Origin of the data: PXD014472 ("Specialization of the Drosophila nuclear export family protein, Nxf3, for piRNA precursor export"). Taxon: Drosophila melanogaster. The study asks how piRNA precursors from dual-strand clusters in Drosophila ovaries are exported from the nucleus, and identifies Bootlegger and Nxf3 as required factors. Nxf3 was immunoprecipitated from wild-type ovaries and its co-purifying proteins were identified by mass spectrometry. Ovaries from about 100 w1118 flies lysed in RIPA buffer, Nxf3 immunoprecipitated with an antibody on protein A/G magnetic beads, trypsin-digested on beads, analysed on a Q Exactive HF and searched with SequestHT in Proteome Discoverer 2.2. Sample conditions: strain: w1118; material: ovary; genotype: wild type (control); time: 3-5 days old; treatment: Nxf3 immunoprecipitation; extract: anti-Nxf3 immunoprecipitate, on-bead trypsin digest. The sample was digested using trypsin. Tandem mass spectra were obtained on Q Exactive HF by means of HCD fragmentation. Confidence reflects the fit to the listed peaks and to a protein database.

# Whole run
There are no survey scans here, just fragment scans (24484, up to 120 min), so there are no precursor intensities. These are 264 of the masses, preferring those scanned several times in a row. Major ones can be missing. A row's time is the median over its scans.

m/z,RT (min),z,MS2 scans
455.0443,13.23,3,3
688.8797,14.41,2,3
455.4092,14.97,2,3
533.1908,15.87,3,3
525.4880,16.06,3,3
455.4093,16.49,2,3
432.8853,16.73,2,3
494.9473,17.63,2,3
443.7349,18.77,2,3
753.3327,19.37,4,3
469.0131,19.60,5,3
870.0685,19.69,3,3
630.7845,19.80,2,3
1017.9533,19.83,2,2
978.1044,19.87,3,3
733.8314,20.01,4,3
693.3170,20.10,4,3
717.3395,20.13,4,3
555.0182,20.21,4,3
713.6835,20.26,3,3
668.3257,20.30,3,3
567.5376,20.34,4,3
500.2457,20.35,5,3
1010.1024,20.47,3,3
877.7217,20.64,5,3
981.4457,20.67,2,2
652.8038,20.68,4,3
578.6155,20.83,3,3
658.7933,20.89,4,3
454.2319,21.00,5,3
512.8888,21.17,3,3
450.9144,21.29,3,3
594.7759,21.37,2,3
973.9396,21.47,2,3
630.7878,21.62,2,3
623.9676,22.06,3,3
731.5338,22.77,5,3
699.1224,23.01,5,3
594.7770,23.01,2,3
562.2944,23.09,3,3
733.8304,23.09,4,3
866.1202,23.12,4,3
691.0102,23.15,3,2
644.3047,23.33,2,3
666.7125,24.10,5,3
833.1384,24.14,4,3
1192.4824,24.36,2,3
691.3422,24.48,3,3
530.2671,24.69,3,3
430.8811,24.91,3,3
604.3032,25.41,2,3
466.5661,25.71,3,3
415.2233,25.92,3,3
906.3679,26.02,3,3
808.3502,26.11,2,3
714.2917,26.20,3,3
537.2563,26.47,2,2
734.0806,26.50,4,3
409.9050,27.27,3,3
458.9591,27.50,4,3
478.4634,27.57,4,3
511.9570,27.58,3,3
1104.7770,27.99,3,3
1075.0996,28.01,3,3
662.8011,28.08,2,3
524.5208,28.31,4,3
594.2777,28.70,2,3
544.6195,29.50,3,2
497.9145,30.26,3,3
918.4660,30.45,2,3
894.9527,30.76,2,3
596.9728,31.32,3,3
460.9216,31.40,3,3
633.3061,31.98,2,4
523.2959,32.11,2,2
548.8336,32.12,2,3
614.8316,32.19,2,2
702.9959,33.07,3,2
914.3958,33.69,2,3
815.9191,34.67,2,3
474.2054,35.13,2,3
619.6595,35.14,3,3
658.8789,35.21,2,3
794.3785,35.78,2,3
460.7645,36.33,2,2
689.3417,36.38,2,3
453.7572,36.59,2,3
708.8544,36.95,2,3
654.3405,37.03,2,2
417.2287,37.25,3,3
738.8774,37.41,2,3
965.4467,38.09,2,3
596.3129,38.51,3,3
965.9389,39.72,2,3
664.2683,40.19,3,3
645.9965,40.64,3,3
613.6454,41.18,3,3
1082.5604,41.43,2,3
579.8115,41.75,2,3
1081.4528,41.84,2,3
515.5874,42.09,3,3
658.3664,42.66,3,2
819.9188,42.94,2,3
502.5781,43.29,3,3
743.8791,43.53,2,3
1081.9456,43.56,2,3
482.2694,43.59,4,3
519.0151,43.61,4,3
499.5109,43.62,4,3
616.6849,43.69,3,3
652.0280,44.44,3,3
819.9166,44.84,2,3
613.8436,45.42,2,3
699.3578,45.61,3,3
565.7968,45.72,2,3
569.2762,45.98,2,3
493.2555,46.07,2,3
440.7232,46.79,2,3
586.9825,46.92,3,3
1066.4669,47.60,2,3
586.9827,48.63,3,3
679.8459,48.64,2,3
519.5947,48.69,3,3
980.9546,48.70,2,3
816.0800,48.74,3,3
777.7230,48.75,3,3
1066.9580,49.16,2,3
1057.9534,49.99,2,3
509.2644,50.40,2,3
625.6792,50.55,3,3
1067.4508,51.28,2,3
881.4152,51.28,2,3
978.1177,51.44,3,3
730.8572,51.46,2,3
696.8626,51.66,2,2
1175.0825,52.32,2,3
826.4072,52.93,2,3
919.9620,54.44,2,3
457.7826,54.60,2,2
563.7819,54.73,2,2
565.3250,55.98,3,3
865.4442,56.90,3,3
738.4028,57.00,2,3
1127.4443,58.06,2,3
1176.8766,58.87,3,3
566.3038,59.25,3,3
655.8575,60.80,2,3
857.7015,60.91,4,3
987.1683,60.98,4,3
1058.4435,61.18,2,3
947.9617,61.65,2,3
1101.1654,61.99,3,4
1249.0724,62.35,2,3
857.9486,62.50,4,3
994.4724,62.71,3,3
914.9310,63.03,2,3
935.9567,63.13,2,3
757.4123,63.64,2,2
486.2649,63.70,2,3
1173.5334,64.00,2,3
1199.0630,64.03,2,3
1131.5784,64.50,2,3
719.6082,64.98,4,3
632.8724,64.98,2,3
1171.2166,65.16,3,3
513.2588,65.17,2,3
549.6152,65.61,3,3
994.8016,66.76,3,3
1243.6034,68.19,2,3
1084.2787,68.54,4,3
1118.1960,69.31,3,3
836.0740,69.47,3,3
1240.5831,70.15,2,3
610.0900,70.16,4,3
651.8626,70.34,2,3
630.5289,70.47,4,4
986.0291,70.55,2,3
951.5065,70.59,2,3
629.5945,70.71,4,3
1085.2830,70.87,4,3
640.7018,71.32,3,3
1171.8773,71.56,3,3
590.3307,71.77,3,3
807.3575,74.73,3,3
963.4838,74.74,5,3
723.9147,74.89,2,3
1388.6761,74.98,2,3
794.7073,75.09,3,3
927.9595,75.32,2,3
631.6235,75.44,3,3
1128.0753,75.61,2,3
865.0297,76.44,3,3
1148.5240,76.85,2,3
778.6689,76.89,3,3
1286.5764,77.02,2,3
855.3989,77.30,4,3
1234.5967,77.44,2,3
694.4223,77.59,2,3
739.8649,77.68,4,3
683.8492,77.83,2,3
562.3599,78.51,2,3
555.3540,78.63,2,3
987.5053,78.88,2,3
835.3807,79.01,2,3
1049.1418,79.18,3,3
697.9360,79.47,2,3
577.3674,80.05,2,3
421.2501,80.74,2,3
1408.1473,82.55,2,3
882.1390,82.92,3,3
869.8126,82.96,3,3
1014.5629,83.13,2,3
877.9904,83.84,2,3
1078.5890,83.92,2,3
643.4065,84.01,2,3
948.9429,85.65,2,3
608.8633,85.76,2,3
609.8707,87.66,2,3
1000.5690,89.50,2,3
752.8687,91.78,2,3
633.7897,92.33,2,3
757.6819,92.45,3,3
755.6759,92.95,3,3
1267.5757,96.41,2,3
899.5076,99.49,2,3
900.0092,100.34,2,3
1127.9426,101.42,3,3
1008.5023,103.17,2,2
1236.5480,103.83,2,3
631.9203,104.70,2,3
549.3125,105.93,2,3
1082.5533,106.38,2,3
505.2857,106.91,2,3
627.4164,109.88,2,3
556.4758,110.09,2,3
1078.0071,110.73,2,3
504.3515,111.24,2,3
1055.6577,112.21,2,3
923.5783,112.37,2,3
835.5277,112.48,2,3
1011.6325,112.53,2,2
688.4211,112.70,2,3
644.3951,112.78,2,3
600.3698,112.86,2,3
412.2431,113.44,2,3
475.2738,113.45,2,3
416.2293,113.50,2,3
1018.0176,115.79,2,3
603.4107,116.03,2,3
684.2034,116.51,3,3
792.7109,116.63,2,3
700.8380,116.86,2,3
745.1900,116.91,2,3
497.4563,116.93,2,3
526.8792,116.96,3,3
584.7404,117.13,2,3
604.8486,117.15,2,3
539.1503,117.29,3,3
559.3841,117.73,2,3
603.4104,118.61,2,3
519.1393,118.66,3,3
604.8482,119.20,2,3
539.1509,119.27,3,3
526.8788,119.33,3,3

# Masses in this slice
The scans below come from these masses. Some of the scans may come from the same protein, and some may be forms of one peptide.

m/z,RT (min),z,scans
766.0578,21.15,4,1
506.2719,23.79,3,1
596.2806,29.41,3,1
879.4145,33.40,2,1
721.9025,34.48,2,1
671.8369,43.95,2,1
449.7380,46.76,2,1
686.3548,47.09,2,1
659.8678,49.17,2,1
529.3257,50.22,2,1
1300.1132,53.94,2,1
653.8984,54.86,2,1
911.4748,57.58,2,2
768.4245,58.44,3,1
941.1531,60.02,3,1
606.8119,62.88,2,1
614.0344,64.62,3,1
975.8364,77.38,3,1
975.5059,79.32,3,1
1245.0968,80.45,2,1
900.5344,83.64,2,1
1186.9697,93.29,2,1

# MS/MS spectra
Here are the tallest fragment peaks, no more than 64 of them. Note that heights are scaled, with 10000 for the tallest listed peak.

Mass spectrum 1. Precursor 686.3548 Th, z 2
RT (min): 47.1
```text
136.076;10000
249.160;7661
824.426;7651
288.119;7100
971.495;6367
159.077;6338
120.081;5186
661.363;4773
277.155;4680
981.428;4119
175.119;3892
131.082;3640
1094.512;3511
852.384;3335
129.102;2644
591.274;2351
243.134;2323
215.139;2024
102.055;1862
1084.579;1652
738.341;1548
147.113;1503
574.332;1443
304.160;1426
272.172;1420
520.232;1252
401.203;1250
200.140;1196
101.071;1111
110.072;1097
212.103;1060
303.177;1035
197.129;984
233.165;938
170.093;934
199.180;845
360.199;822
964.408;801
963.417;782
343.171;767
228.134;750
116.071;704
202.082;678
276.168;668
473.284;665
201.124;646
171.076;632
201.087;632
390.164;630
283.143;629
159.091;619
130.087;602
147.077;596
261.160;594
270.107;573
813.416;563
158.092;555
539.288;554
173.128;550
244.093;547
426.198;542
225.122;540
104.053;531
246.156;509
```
Identified fragments:
- 175.119: y1 +R
- 246.156: y2 +A
- 360.199: y3 +N
- 473.284: y4 +I
- 574.332: y5 +T
- 661.363: y6 +S
- 824.426: y7 +Y
- 971.495: y8 +F
- 1084.579: y9 +L
- 159.077: b2 +SA
- 288.119: b3 +E
- 401.203: b4 +L
- 158.092: y1-17
- 343.171: y3-17
- 270.107: b3-18
- 131.082: a2
- 197.129: internal-TI-18
- 200.140: internal-IN-28
- 201.087: internal-AE
- 215.139: internal-TI
- 225.122: internal-EL-18
- 228.134: internal-IN
- 233.165: internal-LF-28
- 243.134: internal-EL
- 261.160: internal-LF
- 102.055: Imm-E
- 120.081: Imm-F
- 136.076: Imm-Y
Candidates: {"SAELFYSTINAR": "very strong, 99%"}

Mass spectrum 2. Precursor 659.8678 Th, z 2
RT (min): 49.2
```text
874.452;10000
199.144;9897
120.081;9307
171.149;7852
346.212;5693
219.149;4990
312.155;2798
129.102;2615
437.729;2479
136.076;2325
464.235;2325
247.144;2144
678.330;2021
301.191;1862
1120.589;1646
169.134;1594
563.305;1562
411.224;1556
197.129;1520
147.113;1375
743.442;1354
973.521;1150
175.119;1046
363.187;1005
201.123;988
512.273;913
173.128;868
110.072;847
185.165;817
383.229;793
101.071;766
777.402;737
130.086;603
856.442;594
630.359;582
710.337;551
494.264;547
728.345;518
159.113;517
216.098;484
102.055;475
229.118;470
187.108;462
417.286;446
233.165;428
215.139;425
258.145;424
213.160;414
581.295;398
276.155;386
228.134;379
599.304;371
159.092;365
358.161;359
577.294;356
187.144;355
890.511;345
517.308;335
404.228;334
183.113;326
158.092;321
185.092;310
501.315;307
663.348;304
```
Identified fragments:
- 147.113: y1 +K
- 276.155: y2 +E
- 363.187: y3 +S
- 464.235: y4 +T
- 563.305: y5 +V
- 678.330: y6 +D
- 777.402: y7 +V
- 874.452: y8 +P
- 437.729: y8^2
- 973.521: y9 +V
- 1120.589: y10 +F
- 199.144: b2 +VV
- 346.212: b3 +F
- 129.102: y1-18
- 130.086: y1-17
- 258.145: y2-18
- 856.442: y8-18
- 171.149: a2
- 169.134: internal-VP-28
- 173.128: internal-VT-28
- 183.113: internal-VT-18
- 197.129: internal-VP
- 201.123: internal-VT
- 219.149: internal-VF-28
- 247.144: internal-VF
- 312.155: internal-PVD
- 411.224: internal-VPVD
- 512.273: internal-PVDVT
- 599.304: internal-PVDVTS
- 102.055: Imm-E
- 120.081: Imm-F
Candidates: {"VVFVPVDVTSEK": "very strong, 99%"}

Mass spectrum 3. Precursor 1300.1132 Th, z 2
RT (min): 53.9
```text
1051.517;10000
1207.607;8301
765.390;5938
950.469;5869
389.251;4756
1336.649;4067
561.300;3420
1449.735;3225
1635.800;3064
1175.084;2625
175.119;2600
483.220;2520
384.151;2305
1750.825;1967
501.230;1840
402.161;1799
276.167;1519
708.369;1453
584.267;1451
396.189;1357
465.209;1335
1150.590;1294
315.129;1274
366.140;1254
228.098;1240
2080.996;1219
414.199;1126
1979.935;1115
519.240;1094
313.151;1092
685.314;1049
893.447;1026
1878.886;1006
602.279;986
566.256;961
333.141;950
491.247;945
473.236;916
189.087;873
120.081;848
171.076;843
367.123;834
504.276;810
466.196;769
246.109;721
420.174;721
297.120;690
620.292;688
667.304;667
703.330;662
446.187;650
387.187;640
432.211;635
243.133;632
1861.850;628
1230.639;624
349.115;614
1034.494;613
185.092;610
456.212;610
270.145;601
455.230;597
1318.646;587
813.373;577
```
Identified fragments: none
Candidates: unknown

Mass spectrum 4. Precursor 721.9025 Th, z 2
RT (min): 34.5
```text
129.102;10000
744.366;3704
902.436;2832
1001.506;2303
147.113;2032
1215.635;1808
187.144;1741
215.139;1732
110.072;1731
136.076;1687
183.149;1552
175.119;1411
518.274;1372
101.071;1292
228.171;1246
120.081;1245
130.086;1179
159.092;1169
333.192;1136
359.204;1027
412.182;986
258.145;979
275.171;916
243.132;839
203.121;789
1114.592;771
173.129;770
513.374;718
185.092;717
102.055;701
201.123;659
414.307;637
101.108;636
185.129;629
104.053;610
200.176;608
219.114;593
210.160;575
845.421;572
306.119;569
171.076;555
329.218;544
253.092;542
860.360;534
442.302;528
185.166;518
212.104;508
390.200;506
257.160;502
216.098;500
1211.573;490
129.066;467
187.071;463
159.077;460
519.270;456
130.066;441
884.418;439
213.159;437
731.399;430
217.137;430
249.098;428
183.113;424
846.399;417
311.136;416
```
Identified fragments:
- 147.113: y1 +K
- 333.192: y2 +W
- 518.274: y4 +GQ
- 744.366: y6 +PE
- 845.421: y7 +T
- 902.436: y8 +G
- 1001.506: y9 +V
- 1114.592: y10 +I
- 1215.635: y11 +T
- 228.171: b2 +KV
- 329.218: b3 +T
- 442.302: b4 +I
- 129.102: y1-18
- 130.086: y1-17
- 884.418: y8-18
- 210.160: b2-18
- 101.108: a1
- 200.176: a2
- 414.307: a4
- 258.145: internal-VGT
- 412.182: internal-PEGQ
- 101.071: Imm-Q
- 102.055: Imm-E
- 159.092: Imm-W
Candidates: {"KVTIVGTPEGQWK": "very strong, 99%"}

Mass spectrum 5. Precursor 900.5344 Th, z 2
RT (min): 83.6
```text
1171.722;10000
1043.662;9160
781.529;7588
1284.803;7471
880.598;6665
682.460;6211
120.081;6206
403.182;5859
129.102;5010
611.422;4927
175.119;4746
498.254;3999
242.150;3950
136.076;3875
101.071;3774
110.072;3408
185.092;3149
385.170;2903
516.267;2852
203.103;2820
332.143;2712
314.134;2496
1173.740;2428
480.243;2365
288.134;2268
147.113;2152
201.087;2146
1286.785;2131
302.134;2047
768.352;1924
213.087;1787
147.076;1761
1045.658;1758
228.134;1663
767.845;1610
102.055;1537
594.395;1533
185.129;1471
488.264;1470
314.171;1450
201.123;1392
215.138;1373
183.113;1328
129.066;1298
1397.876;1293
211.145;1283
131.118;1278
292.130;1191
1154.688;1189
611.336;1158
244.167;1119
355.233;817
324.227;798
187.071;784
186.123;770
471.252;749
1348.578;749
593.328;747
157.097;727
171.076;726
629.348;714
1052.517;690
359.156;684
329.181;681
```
Identified fragments:
- 175.119: y1 +R
- 611.422: y5
- 682.460: y6 +A
- 781.529: y7 +V
- 880.598: y8 +V
- 1043.662: y9 +Y
- 1171.722: y10 +Q
- 1284.803: y11 +L
- 1397.876: y12 +L
- 203.103: b2 +TT
- 332.143: b3 +E
- 403.182: b4 +A
- 516.267: b5 +L
- 629.348: b6 +L
- 594.395: y5-17
- 1154.688: y10-17
- 185.092: b2-18
- 314.134: b3-18
- 385.170: b4-18
- 498.254: b5-18
- 611.336: b6-18
- 185.129: internal-AL
- 201.087: internal-EA
- 211.145: internal-PL
- 242.150: internal-LQ
- 292.130: internal-QY
- 302.134: internal-TEA
- 314.171: internal-EAL
- 324.227: internal-PLI
- 355.233: internal-LLQ
- 101.071: Imm-Q
- 102.055: Imm-E
- 136.076: Imm-Y
Candidates: {"TTEALLQYVVAPLILR": "very strong, 99%"}

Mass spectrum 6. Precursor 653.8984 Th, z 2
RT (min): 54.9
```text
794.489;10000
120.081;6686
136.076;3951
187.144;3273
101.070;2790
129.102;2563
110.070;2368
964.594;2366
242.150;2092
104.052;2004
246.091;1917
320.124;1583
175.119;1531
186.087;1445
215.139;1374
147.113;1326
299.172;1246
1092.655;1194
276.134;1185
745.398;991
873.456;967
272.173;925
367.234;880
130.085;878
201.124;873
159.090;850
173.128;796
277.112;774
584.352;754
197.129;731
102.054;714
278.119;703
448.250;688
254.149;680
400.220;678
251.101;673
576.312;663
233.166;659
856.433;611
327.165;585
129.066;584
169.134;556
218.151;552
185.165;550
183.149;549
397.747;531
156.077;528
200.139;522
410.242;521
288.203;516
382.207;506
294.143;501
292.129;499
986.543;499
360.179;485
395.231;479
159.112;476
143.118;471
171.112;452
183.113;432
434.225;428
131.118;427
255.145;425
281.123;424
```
Identified fragments:
- 175.119: y1 +R
- 272.173: y2 +P
- 584.352: y5 +AQL
- 397.747: y7^2 +PL
- 964.594: y9 +GL
- 1092.655: y10 +Q
- 215.139: b2 +TL
- 400.220: b4 +QG
- 255.145: y2-17
- 197.129: b2-18
- 382.207: b4-18
- 187.144: a2
- 299.172: internal-LQG
- 410.242: internal-PLAQ
- 101.070: Imm-Q
Candidates: {"TLQGLPLAQLPR": "very strong, 99%"}

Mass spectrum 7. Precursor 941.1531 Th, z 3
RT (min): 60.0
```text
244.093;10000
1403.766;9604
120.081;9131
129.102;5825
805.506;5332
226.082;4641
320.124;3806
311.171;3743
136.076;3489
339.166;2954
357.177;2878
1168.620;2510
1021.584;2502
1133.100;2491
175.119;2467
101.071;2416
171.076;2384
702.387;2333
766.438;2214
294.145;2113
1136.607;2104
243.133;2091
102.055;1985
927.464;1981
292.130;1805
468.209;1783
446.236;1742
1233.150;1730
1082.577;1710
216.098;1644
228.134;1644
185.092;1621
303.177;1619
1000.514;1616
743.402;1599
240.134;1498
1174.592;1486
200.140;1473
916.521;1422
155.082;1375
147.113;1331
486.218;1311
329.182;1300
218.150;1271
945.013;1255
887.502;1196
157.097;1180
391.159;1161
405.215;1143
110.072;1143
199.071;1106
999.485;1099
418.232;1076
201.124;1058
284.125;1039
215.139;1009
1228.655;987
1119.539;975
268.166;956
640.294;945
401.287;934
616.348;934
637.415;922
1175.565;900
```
Identified fragments:
- 175.119: y1 +R
- 401.287: y3 +LL
- 637.415: y5 +HV
- 805.506: y7 +PA
- 1021.584: y9 +SE
- 1136.607: y10 +D
- 1403.766: y13 +PGI
- 702.387: y13^2
- 766.438: y14^2 +K
- 887.502: y16^2 +LE
- 945.013: y17^2 +D
- 1082.577: y19^2 +FQ
- 1133.100: y20^2 +T
- 1168.620: y21^2 +A
- 1233.150: y22^2 +E
- 244.093: b2 +EN
- 357.177: b3 +I
- 486.218: b4 +E
- 616.348: y11-18^2
- 226.082: b2-18
- 339.166: b3-18
- 468.209: b4-18
- 640.294: b6-18
- 102.055: a1
- 216.098: a2
- 329.182: a3
- 155.082: internal-PG
- 200.140: internal-NI-28
- 215.139: internal-IE-28
- 228.134: internal-NI
- 243.133: internal-IE
- 268.166: internal-PGI
- 391.159: internal-FQD
- 101.071: Imm-Q
- 110.072: Imm-H
- 120.081: Imm-F
Candidates: {"ENIEATFQDLEKPGIDSEPAHVLLR": "very strong, 99%"}

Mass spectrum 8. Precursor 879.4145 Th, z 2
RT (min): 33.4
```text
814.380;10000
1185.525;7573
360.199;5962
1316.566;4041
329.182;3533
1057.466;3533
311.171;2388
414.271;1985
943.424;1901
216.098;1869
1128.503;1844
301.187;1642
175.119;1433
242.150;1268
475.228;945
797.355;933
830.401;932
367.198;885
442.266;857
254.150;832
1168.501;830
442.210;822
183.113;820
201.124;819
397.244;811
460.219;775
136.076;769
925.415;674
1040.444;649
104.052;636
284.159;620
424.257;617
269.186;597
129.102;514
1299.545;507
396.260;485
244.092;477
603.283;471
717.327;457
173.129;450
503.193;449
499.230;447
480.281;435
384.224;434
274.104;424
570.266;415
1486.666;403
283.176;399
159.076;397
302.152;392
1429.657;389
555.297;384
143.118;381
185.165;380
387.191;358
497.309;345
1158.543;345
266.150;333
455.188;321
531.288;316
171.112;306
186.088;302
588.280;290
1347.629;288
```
Identified fragments:
- 175.119: y1 +R
- 360.199: y3 +GQ
- 475.228: y4 +D
- 603.283: y5 +Q
- 717.327: y6 +N
- 814.380: y7 +P
- 943.424: y8 +E
- 1057.466: y9 +N
- 1128.503: y10 +A
- 1185.525: y11 +G
- 1316.566: y12 +M
- 1429.657: y13 +L
- 1486.666: y14 +G
- 201.124: b2 +LS
- 329.182: b4 +AG
- 442.266: b5 +L
- 797.355: y7-17
- 925.415: y8-18
- 1040.444: y9-17
- 1168.501: y11-17
- 1299.545: y12-17
- 183.113: b2-18
- 254.150: b3-18
- 311.171: b4-18
- 424.257: b5-18
- 555.297: b6-18
- 173.129: a2
- 301.187: a4
- 414.271: a5
- 143.118: internal-GL-28
- 159.076: internal-SA
- 171.112: internal-GL
- 186.088: internal-AN
- 216.098: internal-SAG
- 242.150: internal-AGL
- 244.092: internal-NE
- 302.152: internal-GLM
- 455.188: internal-NEPN
- 104.052: Imm-M
Candidates: {"LSAGLMGANEPNQDGQR": "very strong, 99%"}

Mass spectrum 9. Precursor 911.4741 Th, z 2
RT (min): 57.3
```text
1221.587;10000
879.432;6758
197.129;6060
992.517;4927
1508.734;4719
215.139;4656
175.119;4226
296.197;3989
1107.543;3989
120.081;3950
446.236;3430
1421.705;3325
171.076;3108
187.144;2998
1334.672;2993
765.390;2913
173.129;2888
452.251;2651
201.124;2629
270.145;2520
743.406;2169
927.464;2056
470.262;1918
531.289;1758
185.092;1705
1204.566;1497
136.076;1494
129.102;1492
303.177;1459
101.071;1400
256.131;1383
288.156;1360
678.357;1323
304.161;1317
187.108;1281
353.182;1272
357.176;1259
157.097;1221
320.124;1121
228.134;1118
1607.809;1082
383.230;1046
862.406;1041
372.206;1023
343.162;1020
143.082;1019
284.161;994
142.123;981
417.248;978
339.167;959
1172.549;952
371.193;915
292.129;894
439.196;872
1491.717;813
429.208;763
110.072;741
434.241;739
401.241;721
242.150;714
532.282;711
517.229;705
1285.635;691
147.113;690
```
Identified fragments:
- 175.119: y1 +R
- 304.161: y2 +E
- 417.248: y3 +L
- 531.289: y4 +N
- 678.357: y5 +F
- 765.390: y6 +S
- 879.432: y7 +N
- 992.517: y8 +I
- 1107.543: y9 +D
- 1221.587: y10 +N
- 1334.672: y11 +I
- 1421.705: y12 +S
- 1508.734: y13 +S
- 1607.809: y14 +V
- 215.139: b2 +IT
- 401.241: b4 +VS
- 862.406: y7-17
- 1204.566: y10-17
- 1491.717: y13-17
- 197.129: b2-18
- 296.197: b3-18
- 383.230: b4-18
- 470.262: b5-18
- 187.144: a2
- 173.129: internal-TV-28
- 187.108: internal-VS
- 201.124: internal-TV
- 228.134: internal-IN
- 270.145: internal-TVS-18
- 288.156: internal-TVS
- 339.167: internal-NLE-18
- 343.162: internal-IND
- 357.176: internal-NLE
- 120.081: Imm-F
Candidates: {"ITVSSINDINSFNLER": "very strong, 99%"}

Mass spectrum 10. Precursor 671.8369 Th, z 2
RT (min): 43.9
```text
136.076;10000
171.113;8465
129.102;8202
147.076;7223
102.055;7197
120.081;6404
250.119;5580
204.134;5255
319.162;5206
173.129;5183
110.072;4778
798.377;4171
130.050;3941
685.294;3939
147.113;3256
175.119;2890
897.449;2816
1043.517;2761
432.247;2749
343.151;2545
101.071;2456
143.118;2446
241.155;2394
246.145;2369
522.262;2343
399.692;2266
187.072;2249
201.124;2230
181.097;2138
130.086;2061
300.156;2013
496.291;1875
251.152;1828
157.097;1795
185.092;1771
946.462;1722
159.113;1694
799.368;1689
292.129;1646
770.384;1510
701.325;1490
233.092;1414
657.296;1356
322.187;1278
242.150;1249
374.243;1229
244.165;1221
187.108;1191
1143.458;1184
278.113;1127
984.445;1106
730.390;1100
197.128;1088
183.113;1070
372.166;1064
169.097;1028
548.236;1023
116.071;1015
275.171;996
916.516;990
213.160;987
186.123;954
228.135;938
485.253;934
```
Identified fragments:
- 147.076: y1 +Q
- 246.145: y2 +V
- 496.291: y4 +HL
- 730.390: y6 +YA
- 946.462: y8 +SE
- 1043.517: y9 +P
- 522.262: y9^2
- 171.113: b2 +LG
- 300.156: b3 +E
- 984.445: b9
- 130.050: y1-17
- 228.135: y2-18
- 143.118: a2
- 322.187: internal-AHL
- 372.166: internal-YAH
- 485.253: internal-YAHL
- 548.236: internal-PSEYA
- 685.294: internal-PSEYAH
- 101.071: Imm-Q
- 102.055: Imm-E
- 110.072: Imm-H
- 136.076: Imm-Y
Candidates: {"LGEPSEYAHLVQ": "very strong, 99%"}

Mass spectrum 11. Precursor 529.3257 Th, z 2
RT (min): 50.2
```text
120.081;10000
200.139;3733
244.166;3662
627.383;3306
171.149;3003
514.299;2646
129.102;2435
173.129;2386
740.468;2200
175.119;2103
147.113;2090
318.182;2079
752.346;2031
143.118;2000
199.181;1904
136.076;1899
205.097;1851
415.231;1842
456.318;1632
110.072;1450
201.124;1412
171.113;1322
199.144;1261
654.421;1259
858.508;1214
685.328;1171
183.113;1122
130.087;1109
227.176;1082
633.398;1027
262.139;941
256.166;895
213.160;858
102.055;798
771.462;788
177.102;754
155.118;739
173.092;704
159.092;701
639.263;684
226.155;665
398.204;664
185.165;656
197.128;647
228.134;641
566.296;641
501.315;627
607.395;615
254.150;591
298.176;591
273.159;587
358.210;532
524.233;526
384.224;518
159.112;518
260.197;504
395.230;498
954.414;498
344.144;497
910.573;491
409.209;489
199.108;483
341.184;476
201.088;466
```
Identified fragments:
- 147.113: y1 +K
- 244.166: y2 +P
- 358.210: y3 +N
- 415.231: y4 +G
- 514.299: y5 +V
- 627.383: y6 +I
- 740.468: y7 +I
- 910.573: y9 +GI
- 205.097: b2 +FG
- 318.182: b3 +I
- 129.102: y1-18
- 130.087: y1-17
- 226.155: y2-18
- 341.184: y3-17
- 398.204: y4-17
- 177.102: a2
- 384.224: internal-IVGN
- 120.081: Imm-F
Candidates: {"FGIIIVGNPK": "very strong, 99%"}

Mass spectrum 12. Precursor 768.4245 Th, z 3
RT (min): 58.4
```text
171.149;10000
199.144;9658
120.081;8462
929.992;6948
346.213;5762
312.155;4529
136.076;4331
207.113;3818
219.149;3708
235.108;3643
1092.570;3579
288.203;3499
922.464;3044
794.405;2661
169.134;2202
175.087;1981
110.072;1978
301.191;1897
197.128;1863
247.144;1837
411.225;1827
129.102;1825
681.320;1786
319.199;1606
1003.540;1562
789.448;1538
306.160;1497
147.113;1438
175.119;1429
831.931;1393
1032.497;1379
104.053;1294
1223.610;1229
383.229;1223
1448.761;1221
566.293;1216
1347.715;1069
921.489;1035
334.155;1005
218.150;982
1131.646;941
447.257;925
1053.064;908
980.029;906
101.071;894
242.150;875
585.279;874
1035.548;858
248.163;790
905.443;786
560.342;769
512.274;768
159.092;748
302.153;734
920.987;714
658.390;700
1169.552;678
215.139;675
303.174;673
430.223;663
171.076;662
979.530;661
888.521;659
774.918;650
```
Against scan 2, this peptide measures about 984.53 Da heavier. Recurring here: scan 2's b2, b3 and y1. Shifted by that mass, divided by the ion's charge: that scan's y3 to 1347.715 (y13 here), y4 to 1448.761 (y14 here), y8^2 to 929.992 (y18^2 here).
Identified fragments:
- 147.113: y1 +K
- 218.150: y2 +A
- 319.199: y3 +T
- 447.257: y4 +Q
- 560.342: y5 +L
- 789.448: y8 +SAA
- 888.521: y9 +V
- 1003.540: y10 +D
- 1131.646: y11 +K
- 1347.715: y13 +SE
- 1448.761: y14 +T
- 831.931: y16^2 +DV
- 929.992: y18^2 +PV
- 979.530: y19^2 +V
- 1053.064: y20^2 +F
- 199.144: b2 +VV
- 346.213: b3 +F
- 129.102: y1-18
- 301.191: y3-18
- 920.987: y18-18^2
- 921.489: y18-17^2
- 171.149: a2
- 169.134: internal-VP-28
- 197.128: internal-VP
- 219.149: internal-VF-28
- 242.150: internal-LQ
- 247.144: internal-VF
- 312.155: internal-PVD
- 411.225: internal-VPVD
- 512.274: internal-PVDVT
- 101.071: Imm-Q
- 120.081: Imm-F
- 980.029: y19^2 iso1
Candidates: {"VVFVPVDVTSEKDVSAALQTAK": "very strong, 99%"}

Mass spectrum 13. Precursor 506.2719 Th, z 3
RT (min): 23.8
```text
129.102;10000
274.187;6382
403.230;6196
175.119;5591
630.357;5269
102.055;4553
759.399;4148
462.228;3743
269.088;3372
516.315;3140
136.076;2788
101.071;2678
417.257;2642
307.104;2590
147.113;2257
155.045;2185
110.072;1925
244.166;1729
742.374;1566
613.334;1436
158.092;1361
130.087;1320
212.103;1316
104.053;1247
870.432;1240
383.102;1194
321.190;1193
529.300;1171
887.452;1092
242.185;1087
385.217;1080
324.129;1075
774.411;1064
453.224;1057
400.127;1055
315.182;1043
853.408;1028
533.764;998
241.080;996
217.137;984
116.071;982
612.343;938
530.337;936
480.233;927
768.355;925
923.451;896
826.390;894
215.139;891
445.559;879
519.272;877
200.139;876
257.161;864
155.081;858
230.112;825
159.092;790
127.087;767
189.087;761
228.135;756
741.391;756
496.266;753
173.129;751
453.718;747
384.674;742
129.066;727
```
Identified fragments:
- 175.119: y1 +R
- 274.187: y2 +V
- 403.230: y3 +E
- 516.315: y4 +I
- 759.399: y6 +EN
- 242.185: b2 +LK
- 529.300: b5 +ESA
- 887.452: b8 +TQE
- 158.092: y1-17
- 257.161: y2-17
- 385.217: y3-18
- 613.334: y5-17
- 742.374: y6-17
- 101.071: Imm-Q
- 102.055: Imm-E
Candidates: {"LKESATQENIEVR": "very strong, 98%"}

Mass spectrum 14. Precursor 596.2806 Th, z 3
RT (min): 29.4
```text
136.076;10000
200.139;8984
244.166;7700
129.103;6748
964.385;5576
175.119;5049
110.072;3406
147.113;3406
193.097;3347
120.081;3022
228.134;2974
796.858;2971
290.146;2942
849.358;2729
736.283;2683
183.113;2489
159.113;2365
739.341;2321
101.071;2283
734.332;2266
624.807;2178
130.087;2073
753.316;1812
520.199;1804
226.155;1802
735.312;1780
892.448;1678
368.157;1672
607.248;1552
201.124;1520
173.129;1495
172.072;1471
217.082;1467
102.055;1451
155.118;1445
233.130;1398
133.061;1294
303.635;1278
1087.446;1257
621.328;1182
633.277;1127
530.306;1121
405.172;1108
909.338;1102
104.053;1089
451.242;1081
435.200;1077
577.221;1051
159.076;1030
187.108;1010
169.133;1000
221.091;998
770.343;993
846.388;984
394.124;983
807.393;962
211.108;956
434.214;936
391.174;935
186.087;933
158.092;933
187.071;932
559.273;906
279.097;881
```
Identified fragments:
- 147.113: y1 +K
- 244.166: y2 +P
- 621.328: y5 +YDV
- 807.393: y7 +AD
- 753.316: b7
- 129.103: y1-18
- 130.087: y1-17
- 226.155: y2-18
- 391.174: b4-17
- 607.248: b6-17
- 303.635: b6-18^2
- 735.312: b7-18
- 736.283: b7-17
- 368.157: b7-18^2
- 101.071: a1
- 394.124: internal-DYD
- 102.055: Imm-E
- 110.072: Imm-H
- 136.076: Imm-Y
Candidates: {"QAAHTDEINADYDVPK": "strong, 90%"}
Probable co-eluting peptide: NLDDTIDDDR, 2+, precursor 596.26. Ions: y1 175.119, b2 228.134, y2 290.146, y3 405.172, y4 520.199, y6 734.332, y7 849.358, y8 964.385

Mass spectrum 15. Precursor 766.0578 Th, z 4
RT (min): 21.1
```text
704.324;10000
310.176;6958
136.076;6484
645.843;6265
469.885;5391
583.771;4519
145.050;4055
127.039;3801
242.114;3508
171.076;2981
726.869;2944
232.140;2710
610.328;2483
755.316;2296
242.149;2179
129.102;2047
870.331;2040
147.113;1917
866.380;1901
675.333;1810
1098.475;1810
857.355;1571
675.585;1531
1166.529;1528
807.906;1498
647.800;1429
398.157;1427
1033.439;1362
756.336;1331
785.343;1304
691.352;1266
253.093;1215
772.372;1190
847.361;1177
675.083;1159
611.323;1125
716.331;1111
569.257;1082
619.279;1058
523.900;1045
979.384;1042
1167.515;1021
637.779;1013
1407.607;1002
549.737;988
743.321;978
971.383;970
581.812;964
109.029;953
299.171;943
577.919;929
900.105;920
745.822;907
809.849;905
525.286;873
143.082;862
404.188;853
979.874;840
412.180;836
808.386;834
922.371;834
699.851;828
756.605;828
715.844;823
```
Identified fragments:
- 232.140: y2 +GR
- 404.188: y4 +GD
- 619.279: y6 +SQ
- 847.361: y8 +NN
- 1033.439: y9 +W
- 743.321: y13^2
- 979.384: y17^2
- 253.093: b2 +DH
- 870.331: b10
- 398.157: b9-18^2
- 136.076: Imm-Y
Candidates: {"DHSTGGGNSGYADNNESNNHWNNSQGDGR": "strong, 90%"}

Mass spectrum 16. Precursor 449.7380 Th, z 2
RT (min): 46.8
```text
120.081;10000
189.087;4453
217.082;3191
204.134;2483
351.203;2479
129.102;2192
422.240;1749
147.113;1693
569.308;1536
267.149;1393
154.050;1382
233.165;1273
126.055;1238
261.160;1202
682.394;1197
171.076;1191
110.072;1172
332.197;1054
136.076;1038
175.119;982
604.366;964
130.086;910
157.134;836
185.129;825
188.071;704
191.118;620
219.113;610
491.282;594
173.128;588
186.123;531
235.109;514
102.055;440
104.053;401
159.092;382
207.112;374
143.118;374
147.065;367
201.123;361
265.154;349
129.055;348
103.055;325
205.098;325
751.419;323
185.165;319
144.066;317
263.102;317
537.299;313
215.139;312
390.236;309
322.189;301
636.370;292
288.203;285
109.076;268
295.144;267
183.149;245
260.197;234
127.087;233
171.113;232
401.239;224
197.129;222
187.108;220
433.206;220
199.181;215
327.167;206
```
Identified fragments:
- 147.113: y1 +K
- 204.134: y2 +G
- 351.203: y3 +F
- 422.240: y4 +A
- 569.308: y5 +F
- 682.394: y6 +L
- 217.082: b2 +SE
- 129.102: y1-18
- 130.086: y1-17
- 186.123: y2-18
- 187.108: y2-17
- 189.087: a2
- 191.118: internal-FA-28
- 205.098: internal-FG
- 219.113: internal-FA
- 233.165: internal-LF-28
- 261.160: internal-LF
- 332.197: internal-LFA
- 102.055: Imm-E
- 120.081: Imm-F
Candidates: {"SELFAFGK": "very strong, 99%"}

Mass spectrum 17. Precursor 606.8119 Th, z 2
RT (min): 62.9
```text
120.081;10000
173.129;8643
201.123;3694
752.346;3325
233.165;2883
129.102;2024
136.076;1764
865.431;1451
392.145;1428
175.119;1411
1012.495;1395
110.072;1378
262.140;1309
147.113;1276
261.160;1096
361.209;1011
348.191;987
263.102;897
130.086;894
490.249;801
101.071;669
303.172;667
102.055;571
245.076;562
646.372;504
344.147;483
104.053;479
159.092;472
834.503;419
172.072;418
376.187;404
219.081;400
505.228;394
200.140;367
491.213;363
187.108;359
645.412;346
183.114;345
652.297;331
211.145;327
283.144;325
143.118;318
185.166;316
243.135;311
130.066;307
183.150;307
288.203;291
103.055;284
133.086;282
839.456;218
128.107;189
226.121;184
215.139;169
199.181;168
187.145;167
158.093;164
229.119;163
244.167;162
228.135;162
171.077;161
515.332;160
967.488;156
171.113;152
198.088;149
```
Identified fragments:
- 147.113: y1 +K
- 262.140: y2 +D
- 361.209: y3 +V
- 490.249: y4 +E
- 752.346: y6 +FD
- 865.431: y7 +I
- 1012.495: y8 +F
- 201.123: b2 +SL
- 348.191: b3 +F
- 129.102: y1-18
- 130.086: y1-17
- 183.114: b2-18
- 173.129: a2
- 229.119: internal-EV
- 233.165: internal-LF-28
- 245.076: internal-DE
- 261.160: internal-LF
- 263.102: internal-FD
- 344.147: internal-DEV
- 376.187: internal-IFD
- 392.145: internal-FDE
- 491.213: internal-FDEV
- 505.228: internal-IFDE
- 102.055: Imm-E
- 120.081: Imm-F
Candidates: {"SLFIFDEVDK": "very strong, 99%"}

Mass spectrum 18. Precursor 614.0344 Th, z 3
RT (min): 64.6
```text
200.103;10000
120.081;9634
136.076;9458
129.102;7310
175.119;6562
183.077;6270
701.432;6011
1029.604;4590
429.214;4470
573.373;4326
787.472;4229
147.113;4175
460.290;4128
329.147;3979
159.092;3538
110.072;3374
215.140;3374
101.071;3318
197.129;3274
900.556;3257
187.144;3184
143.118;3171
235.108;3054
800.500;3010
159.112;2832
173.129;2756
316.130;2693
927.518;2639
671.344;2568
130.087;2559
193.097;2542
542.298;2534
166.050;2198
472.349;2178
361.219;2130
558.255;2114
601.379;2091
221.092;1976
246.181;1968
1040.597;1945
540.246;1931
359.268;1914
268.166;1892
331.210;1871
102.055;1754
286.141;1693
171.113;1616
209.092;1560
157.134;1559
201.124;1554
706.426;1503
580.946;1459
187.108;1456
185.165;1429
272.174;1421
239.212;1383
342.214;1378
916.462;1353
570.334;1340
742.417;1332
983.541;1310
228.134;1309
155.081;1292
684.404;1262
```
Identified fragments:
- 175.119: y1 +R
- 361.219: y3 +SV
- 460.290: y4 +V
- 573.373: y5 +L
- 701.432: y6 +Q
- 800.500: y7 +V
- 215.140: b2 +LT
- 927.518: b9
- 1040.597: b10 +L
- 570.334: b11^2 +V
- 684.404: y6-17
- 342.214: y6-18^2
- 197.129: b2-18
- 268.166: b3-18
- 187.144: a2
- 286.141: internal-DGL
- 101.071: Imm-Q
Candidates: {"LTALDKDGLLVQLVSVR": "very strong, 99%"}
Probable co-eluting peptide: AQELWELIVK, 2+, precursor 614.85. Ions: y1 147.113, b2 200.103, y2 246.181, b3 329.147, y3 359.268, y4 472.349, y6 787.472, y7 900.556, y8 1029.604

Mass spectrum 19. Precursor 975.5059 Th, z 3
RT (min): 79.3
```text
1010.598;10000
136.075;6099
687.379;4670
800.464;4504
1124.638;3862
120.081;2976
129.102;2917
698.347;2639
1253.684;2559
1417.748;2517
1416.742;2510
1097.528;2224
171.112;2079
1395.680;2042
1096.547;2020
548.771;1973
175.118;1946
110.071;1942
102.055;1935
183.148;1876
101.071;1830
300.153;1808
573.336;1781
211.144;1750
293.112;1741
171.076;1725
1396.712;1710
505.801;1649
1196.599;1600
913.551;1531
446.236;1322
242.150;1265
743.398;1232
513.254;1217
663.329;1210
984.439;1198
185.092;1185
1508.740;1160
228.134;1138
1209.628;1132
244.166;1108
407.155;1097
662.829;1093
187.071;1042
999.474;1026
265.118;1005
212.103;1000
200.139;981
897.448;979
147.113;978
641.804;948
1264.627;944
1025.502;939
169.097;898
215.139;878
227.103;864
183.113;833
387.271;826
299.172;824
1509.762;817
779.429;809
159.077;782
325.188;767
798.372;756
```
Against scan 10, the neutral mass is about 1581.84 Da heavier. The peaks in common include that scan's b2, b3 and b9.
Identified fragments:
- 175.118: y1 +R
- 387.271: y3 +VI
- 573.336: y5 +GE
- 687.379: y6 +N
- 800.464: y7 +L
- 913.551: y8 +L
- 1010.598: y9 +P
- 505.801: y9^2
- 1124.638: y10 +N
- 1253.684: y11 +E
- 1416.742: y12 +Y
- 171.112: b2 +LG
- 300.153: b3 +E
- 984.439: b9
- 1097.528: b10 +L
- 1196.599: b11 +V
- 662.829: b12^2 +Q
- 1395.680: b13 +A
- 698.347: b13^2
- 159.077: internal-GE-28
- 183.148: internal-PL-28
- 185.092: internal-PS
- 187.071: internal-GE
- 200.139: internal-VQ-28
- 211.144: internal-PL
- 212.103: internal-NP
- 227.103: internal-EP
- 228.134: internal-VQ
- 265.118: internal-EY-28
- 293.112: internal-EY
- 299.172: internal-VQA
- 325.188: internal-NPL
- 407.155: internal-YEN
- 101.071: Imm-Q
- 102.055: Imm-E
- 110.071: Imm-H
- 136.075: Imm-Y
- 663.329: b12^2 iso1
- 1417.748: y12 iso1
Candidates: {"LGEPSEYAHLVQAIYENPLLNGEVIR": "strong, 90%"}

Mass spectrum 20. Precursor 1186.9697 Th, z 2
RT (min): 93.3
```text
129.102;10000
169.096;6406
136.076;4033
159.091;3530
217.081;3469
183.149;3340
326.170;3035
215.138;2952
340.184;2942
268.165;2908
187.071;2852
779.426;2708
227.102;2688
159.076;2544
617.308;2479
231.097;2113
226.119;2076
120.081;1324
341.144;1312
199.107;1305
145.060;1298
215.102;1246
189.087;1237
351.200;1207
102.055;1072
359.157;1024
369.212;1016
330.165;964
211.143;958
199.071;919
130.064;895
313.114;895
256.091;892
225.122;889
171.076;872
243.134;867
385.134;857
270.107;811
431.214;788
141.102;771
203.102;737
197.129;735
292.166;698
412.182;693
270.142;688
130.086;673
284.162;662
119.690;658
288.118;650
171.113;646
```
Identified fragments: none
Candidates: no peptide assigned

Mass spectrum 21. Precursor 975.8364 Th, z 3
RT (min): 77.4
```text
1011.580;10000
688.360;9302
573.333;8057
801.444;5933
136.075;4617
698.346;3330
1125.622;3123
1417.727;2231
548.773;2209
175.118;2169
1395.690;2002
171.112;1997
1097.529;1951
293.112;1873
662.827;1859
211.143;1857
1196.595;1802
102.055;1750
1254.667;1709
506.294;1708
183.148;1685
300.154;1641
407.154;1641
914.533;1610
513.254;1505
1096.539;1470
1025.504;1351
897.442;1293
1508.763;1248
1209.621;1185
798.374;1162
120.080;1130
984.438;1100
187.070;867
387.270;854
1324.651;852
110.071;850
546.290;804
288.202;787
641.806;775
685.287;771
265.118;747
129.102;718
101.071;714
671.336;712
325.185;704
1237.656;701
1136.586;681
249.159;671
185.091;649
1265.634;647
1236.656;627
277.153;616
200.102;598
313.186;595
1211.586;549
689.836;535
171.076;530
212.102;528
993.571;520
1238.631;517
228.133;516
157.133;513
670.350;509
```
Compared with scan 19, the neutral mass is about 0.99 Da heavier. Recurring here: that scan's b10, b11, b12^2, b13, b13^2, y1, y3 and y5. Moved by the same mass, divided by the ion's charge: that scan's y6 to 688.360, y7 to 801.444, y8 to 914.533, y9 to 1011.580, y9^2 to 506.294.
Identified fragments:
- 175.118: y1 +R
- 288.202: y2 +I
- 387.270: y3 +V
- 573.333: y5 +GE
- 688.360: y6 +N(+0.98)
- 801.444: y7 +L
- 914.533: y8 +L
- 1011.580: y9 +P
- 506.294: y9^2
- 1125.622: y10 +N
- 1254.667: y11 +E
- 1417.727: y12 +Y
- 171.112: b2 +LG
- 300.154: b3 +E
- 984.438: b9
- 1097.529: b10 +L
- 1196.595: b11 +V
- 1324.651: b12 +Q
- 662.827: b12^2
- 1395.690: b13 +A
- 698.346: b13^2
- 1508.763: b14 +I
- 670.350: y6-18
- 671.336: y6-17
- 993.571: y9-18
- 1236.656: y11-18
- 689.836: b13-17^2
- 183.148: internal-PL-28
- 185.091: internal-PS
- 187.070: internal-GE
- 200.102: internal-QA
- 211.143: internal-PL
- 212.102: internal-NP
- 228.133: internal-VQ
- 249.159: internal-IY-28
- 265.118: internal-EY-28
- 277.153: internal-IY
- 293.112: internal-EY
- 313.186: internal-QAI
- 325.185: internal-NPL
- 407.154: internal-YEN
- 685.287: internal-PSEYAH
- 101.071: Imm-Q
- 102.055: Imm-E
- 110.071: Imm-H
- 136.075: Imm-Y
- 1237.656: y11-18 iso1
Candidates: {"LGEPSEYAHLVQAIYENPLLN(+0.98)GEVIR": "very strong, 99%"}

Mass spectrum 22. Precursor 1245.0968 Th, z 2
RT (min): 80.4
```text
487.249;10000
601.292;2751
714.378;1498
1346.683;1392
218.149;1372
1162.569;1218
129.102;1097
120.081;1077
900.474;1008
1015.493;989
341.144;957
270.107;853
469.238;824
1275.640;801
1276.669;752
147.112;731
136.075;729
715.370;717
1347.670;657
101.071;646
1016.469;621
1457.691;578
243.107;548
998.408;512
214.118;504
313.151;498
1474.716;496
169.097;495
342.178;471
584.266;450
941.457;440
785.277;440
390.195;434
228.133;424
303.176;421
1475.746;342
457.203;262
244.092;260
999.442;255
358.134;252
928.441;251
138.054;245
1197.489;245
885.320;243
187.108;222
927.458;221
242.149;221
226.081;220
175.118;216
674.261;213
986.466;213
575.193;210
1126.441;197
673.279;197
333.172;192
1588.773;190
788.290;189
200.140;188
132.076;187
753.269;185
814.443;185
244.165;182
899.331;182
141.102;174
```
Identified fragments:
- 147.112: y1 +K
- 218.149: y2 +A
- 333.172: y3 +D
- 390.195: y4 +G
- 487.249: y5 +P
- 601.292: y6 +N
- 714.378: y7 +L
- 900.474: y9 +SV
- 1015.493: y10 +D
- 1162.569: y11 +F
- 1275.640: y12 +L
- 1346.683: y13 +A
- 214.118: b2 +VN
- 342.178: b3 +Q
- 457.203: b4 +D
- 673.279: b6 +TD
- 788.290: b7 +D
- 129.102: y1-18
- 200.140: y2-18
- 469.238: y5-18
- 584.266: y6-17
- 885.320: b8-17
- 998.408: b9-17
- 1197.489: b11-17
- 169.097: internal-SV-18
- 187.108: internal-SV
- 228.133: internal-NL
- 242.149: internal-LQ
- 243.107: internal-NQ
- 244.092: internal-QD
- 270.107: internal-PGD
- 341.144: internal-PGDA
- 358.134: internal-NQD
- 101.071: Imm-Q
- 120.081: Imm-F
Candidates: {"VNQDTDDNLQALFDSVLNPGDAK": "very strong, 99%"}

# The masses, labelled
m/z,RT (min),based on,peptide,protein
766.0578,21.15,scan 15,DHSTGGGNSGYADNNESNNHWNNSQGDGR,Capr
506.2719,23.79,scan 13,LKESATQENIEVR,Upf1
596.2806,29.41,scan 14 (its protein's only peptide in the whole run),QAAHTDEINADYDVPK,Noc2 (rests on one peptide)
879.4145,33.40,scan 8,LSAGLMGANEPNQDGQR,scu
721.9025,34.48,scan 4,KVTIVGTPEGQWK,Imp
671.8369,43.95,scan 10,LGEPSEYAHLVQ,scu
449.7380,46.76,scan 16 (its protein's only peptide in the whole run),SELFAFGK,mRpL44 (rests on one peptide)
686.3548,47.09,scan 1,SAELFYSTINAR,Capr
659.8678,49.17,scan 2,VVFVPVDVTSEK,scu
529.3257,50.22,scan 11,FGIIIVGNPK,Upf1
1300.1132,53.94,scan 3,no label,-
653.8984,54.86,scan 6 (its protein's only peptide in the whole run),TLQGLPLAQLPR,EG:171D11.6 (rests on one peptide)
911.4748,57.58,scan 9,ITVSSINDINSFNLER,Imp
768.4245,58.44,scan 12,VVFVPVDVTSEKDVSAALQTAK,scu
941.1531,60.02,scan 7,ENIEATFQDLEKPGIDSEPAHVLLR,Upf1
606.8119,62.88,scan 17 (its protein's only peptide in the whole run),SLFIFDEVDK,Torsin (rests on one peptide)
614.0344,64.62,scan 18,LTALDKDGLLVQLVSVR,AP-1gamma
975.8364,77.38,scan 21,LGEPSEYAHLVQAIYENPLLN(+0.98)GEVIR,scu
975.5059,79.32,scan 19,LGEPSEYAHLVQAIYENPLLNGEVIR,scu
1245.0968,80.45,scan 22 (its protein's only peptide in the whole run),VNQDTDDNLQALFDSVLNPGDAK,yki (rests on one peptide)
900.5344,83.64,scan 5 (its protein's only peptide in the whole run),TTEALLQYVVAPLILR,MED24 (rests on one peptide)
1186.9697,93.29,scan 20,no label,-

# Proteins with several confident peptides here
- Scans 1 and 15: 2 peptides of Caprin homolog (Capr, Q9I7D3). These scans cover residues 268-279 and 775-803 of its 961 residues.
- Scans 2, 8, 10, 12, 19 and 21: 5 peptides of 3-hydroxyacyl-CoA dehydrogenase type-2 (scu, O18404). These scans cover residues 52-73, 125-141 and 221-246 of its 255 residues.
- Scans 4 and 9: 2 peptides of IGF-II mRNA-binding protein, isoform K (Imp, Q0KHU2). These scans cover residues 256-271 and 412-424 of its 631 residues.
- Scans 7, 11 and 13: 3 peptides of Regulator of nonsense transcripts 1 homolog (Upf1, Q9VYS3). These scans cover residues 248-272, 297-309 and 848-857 of its 1180 residues.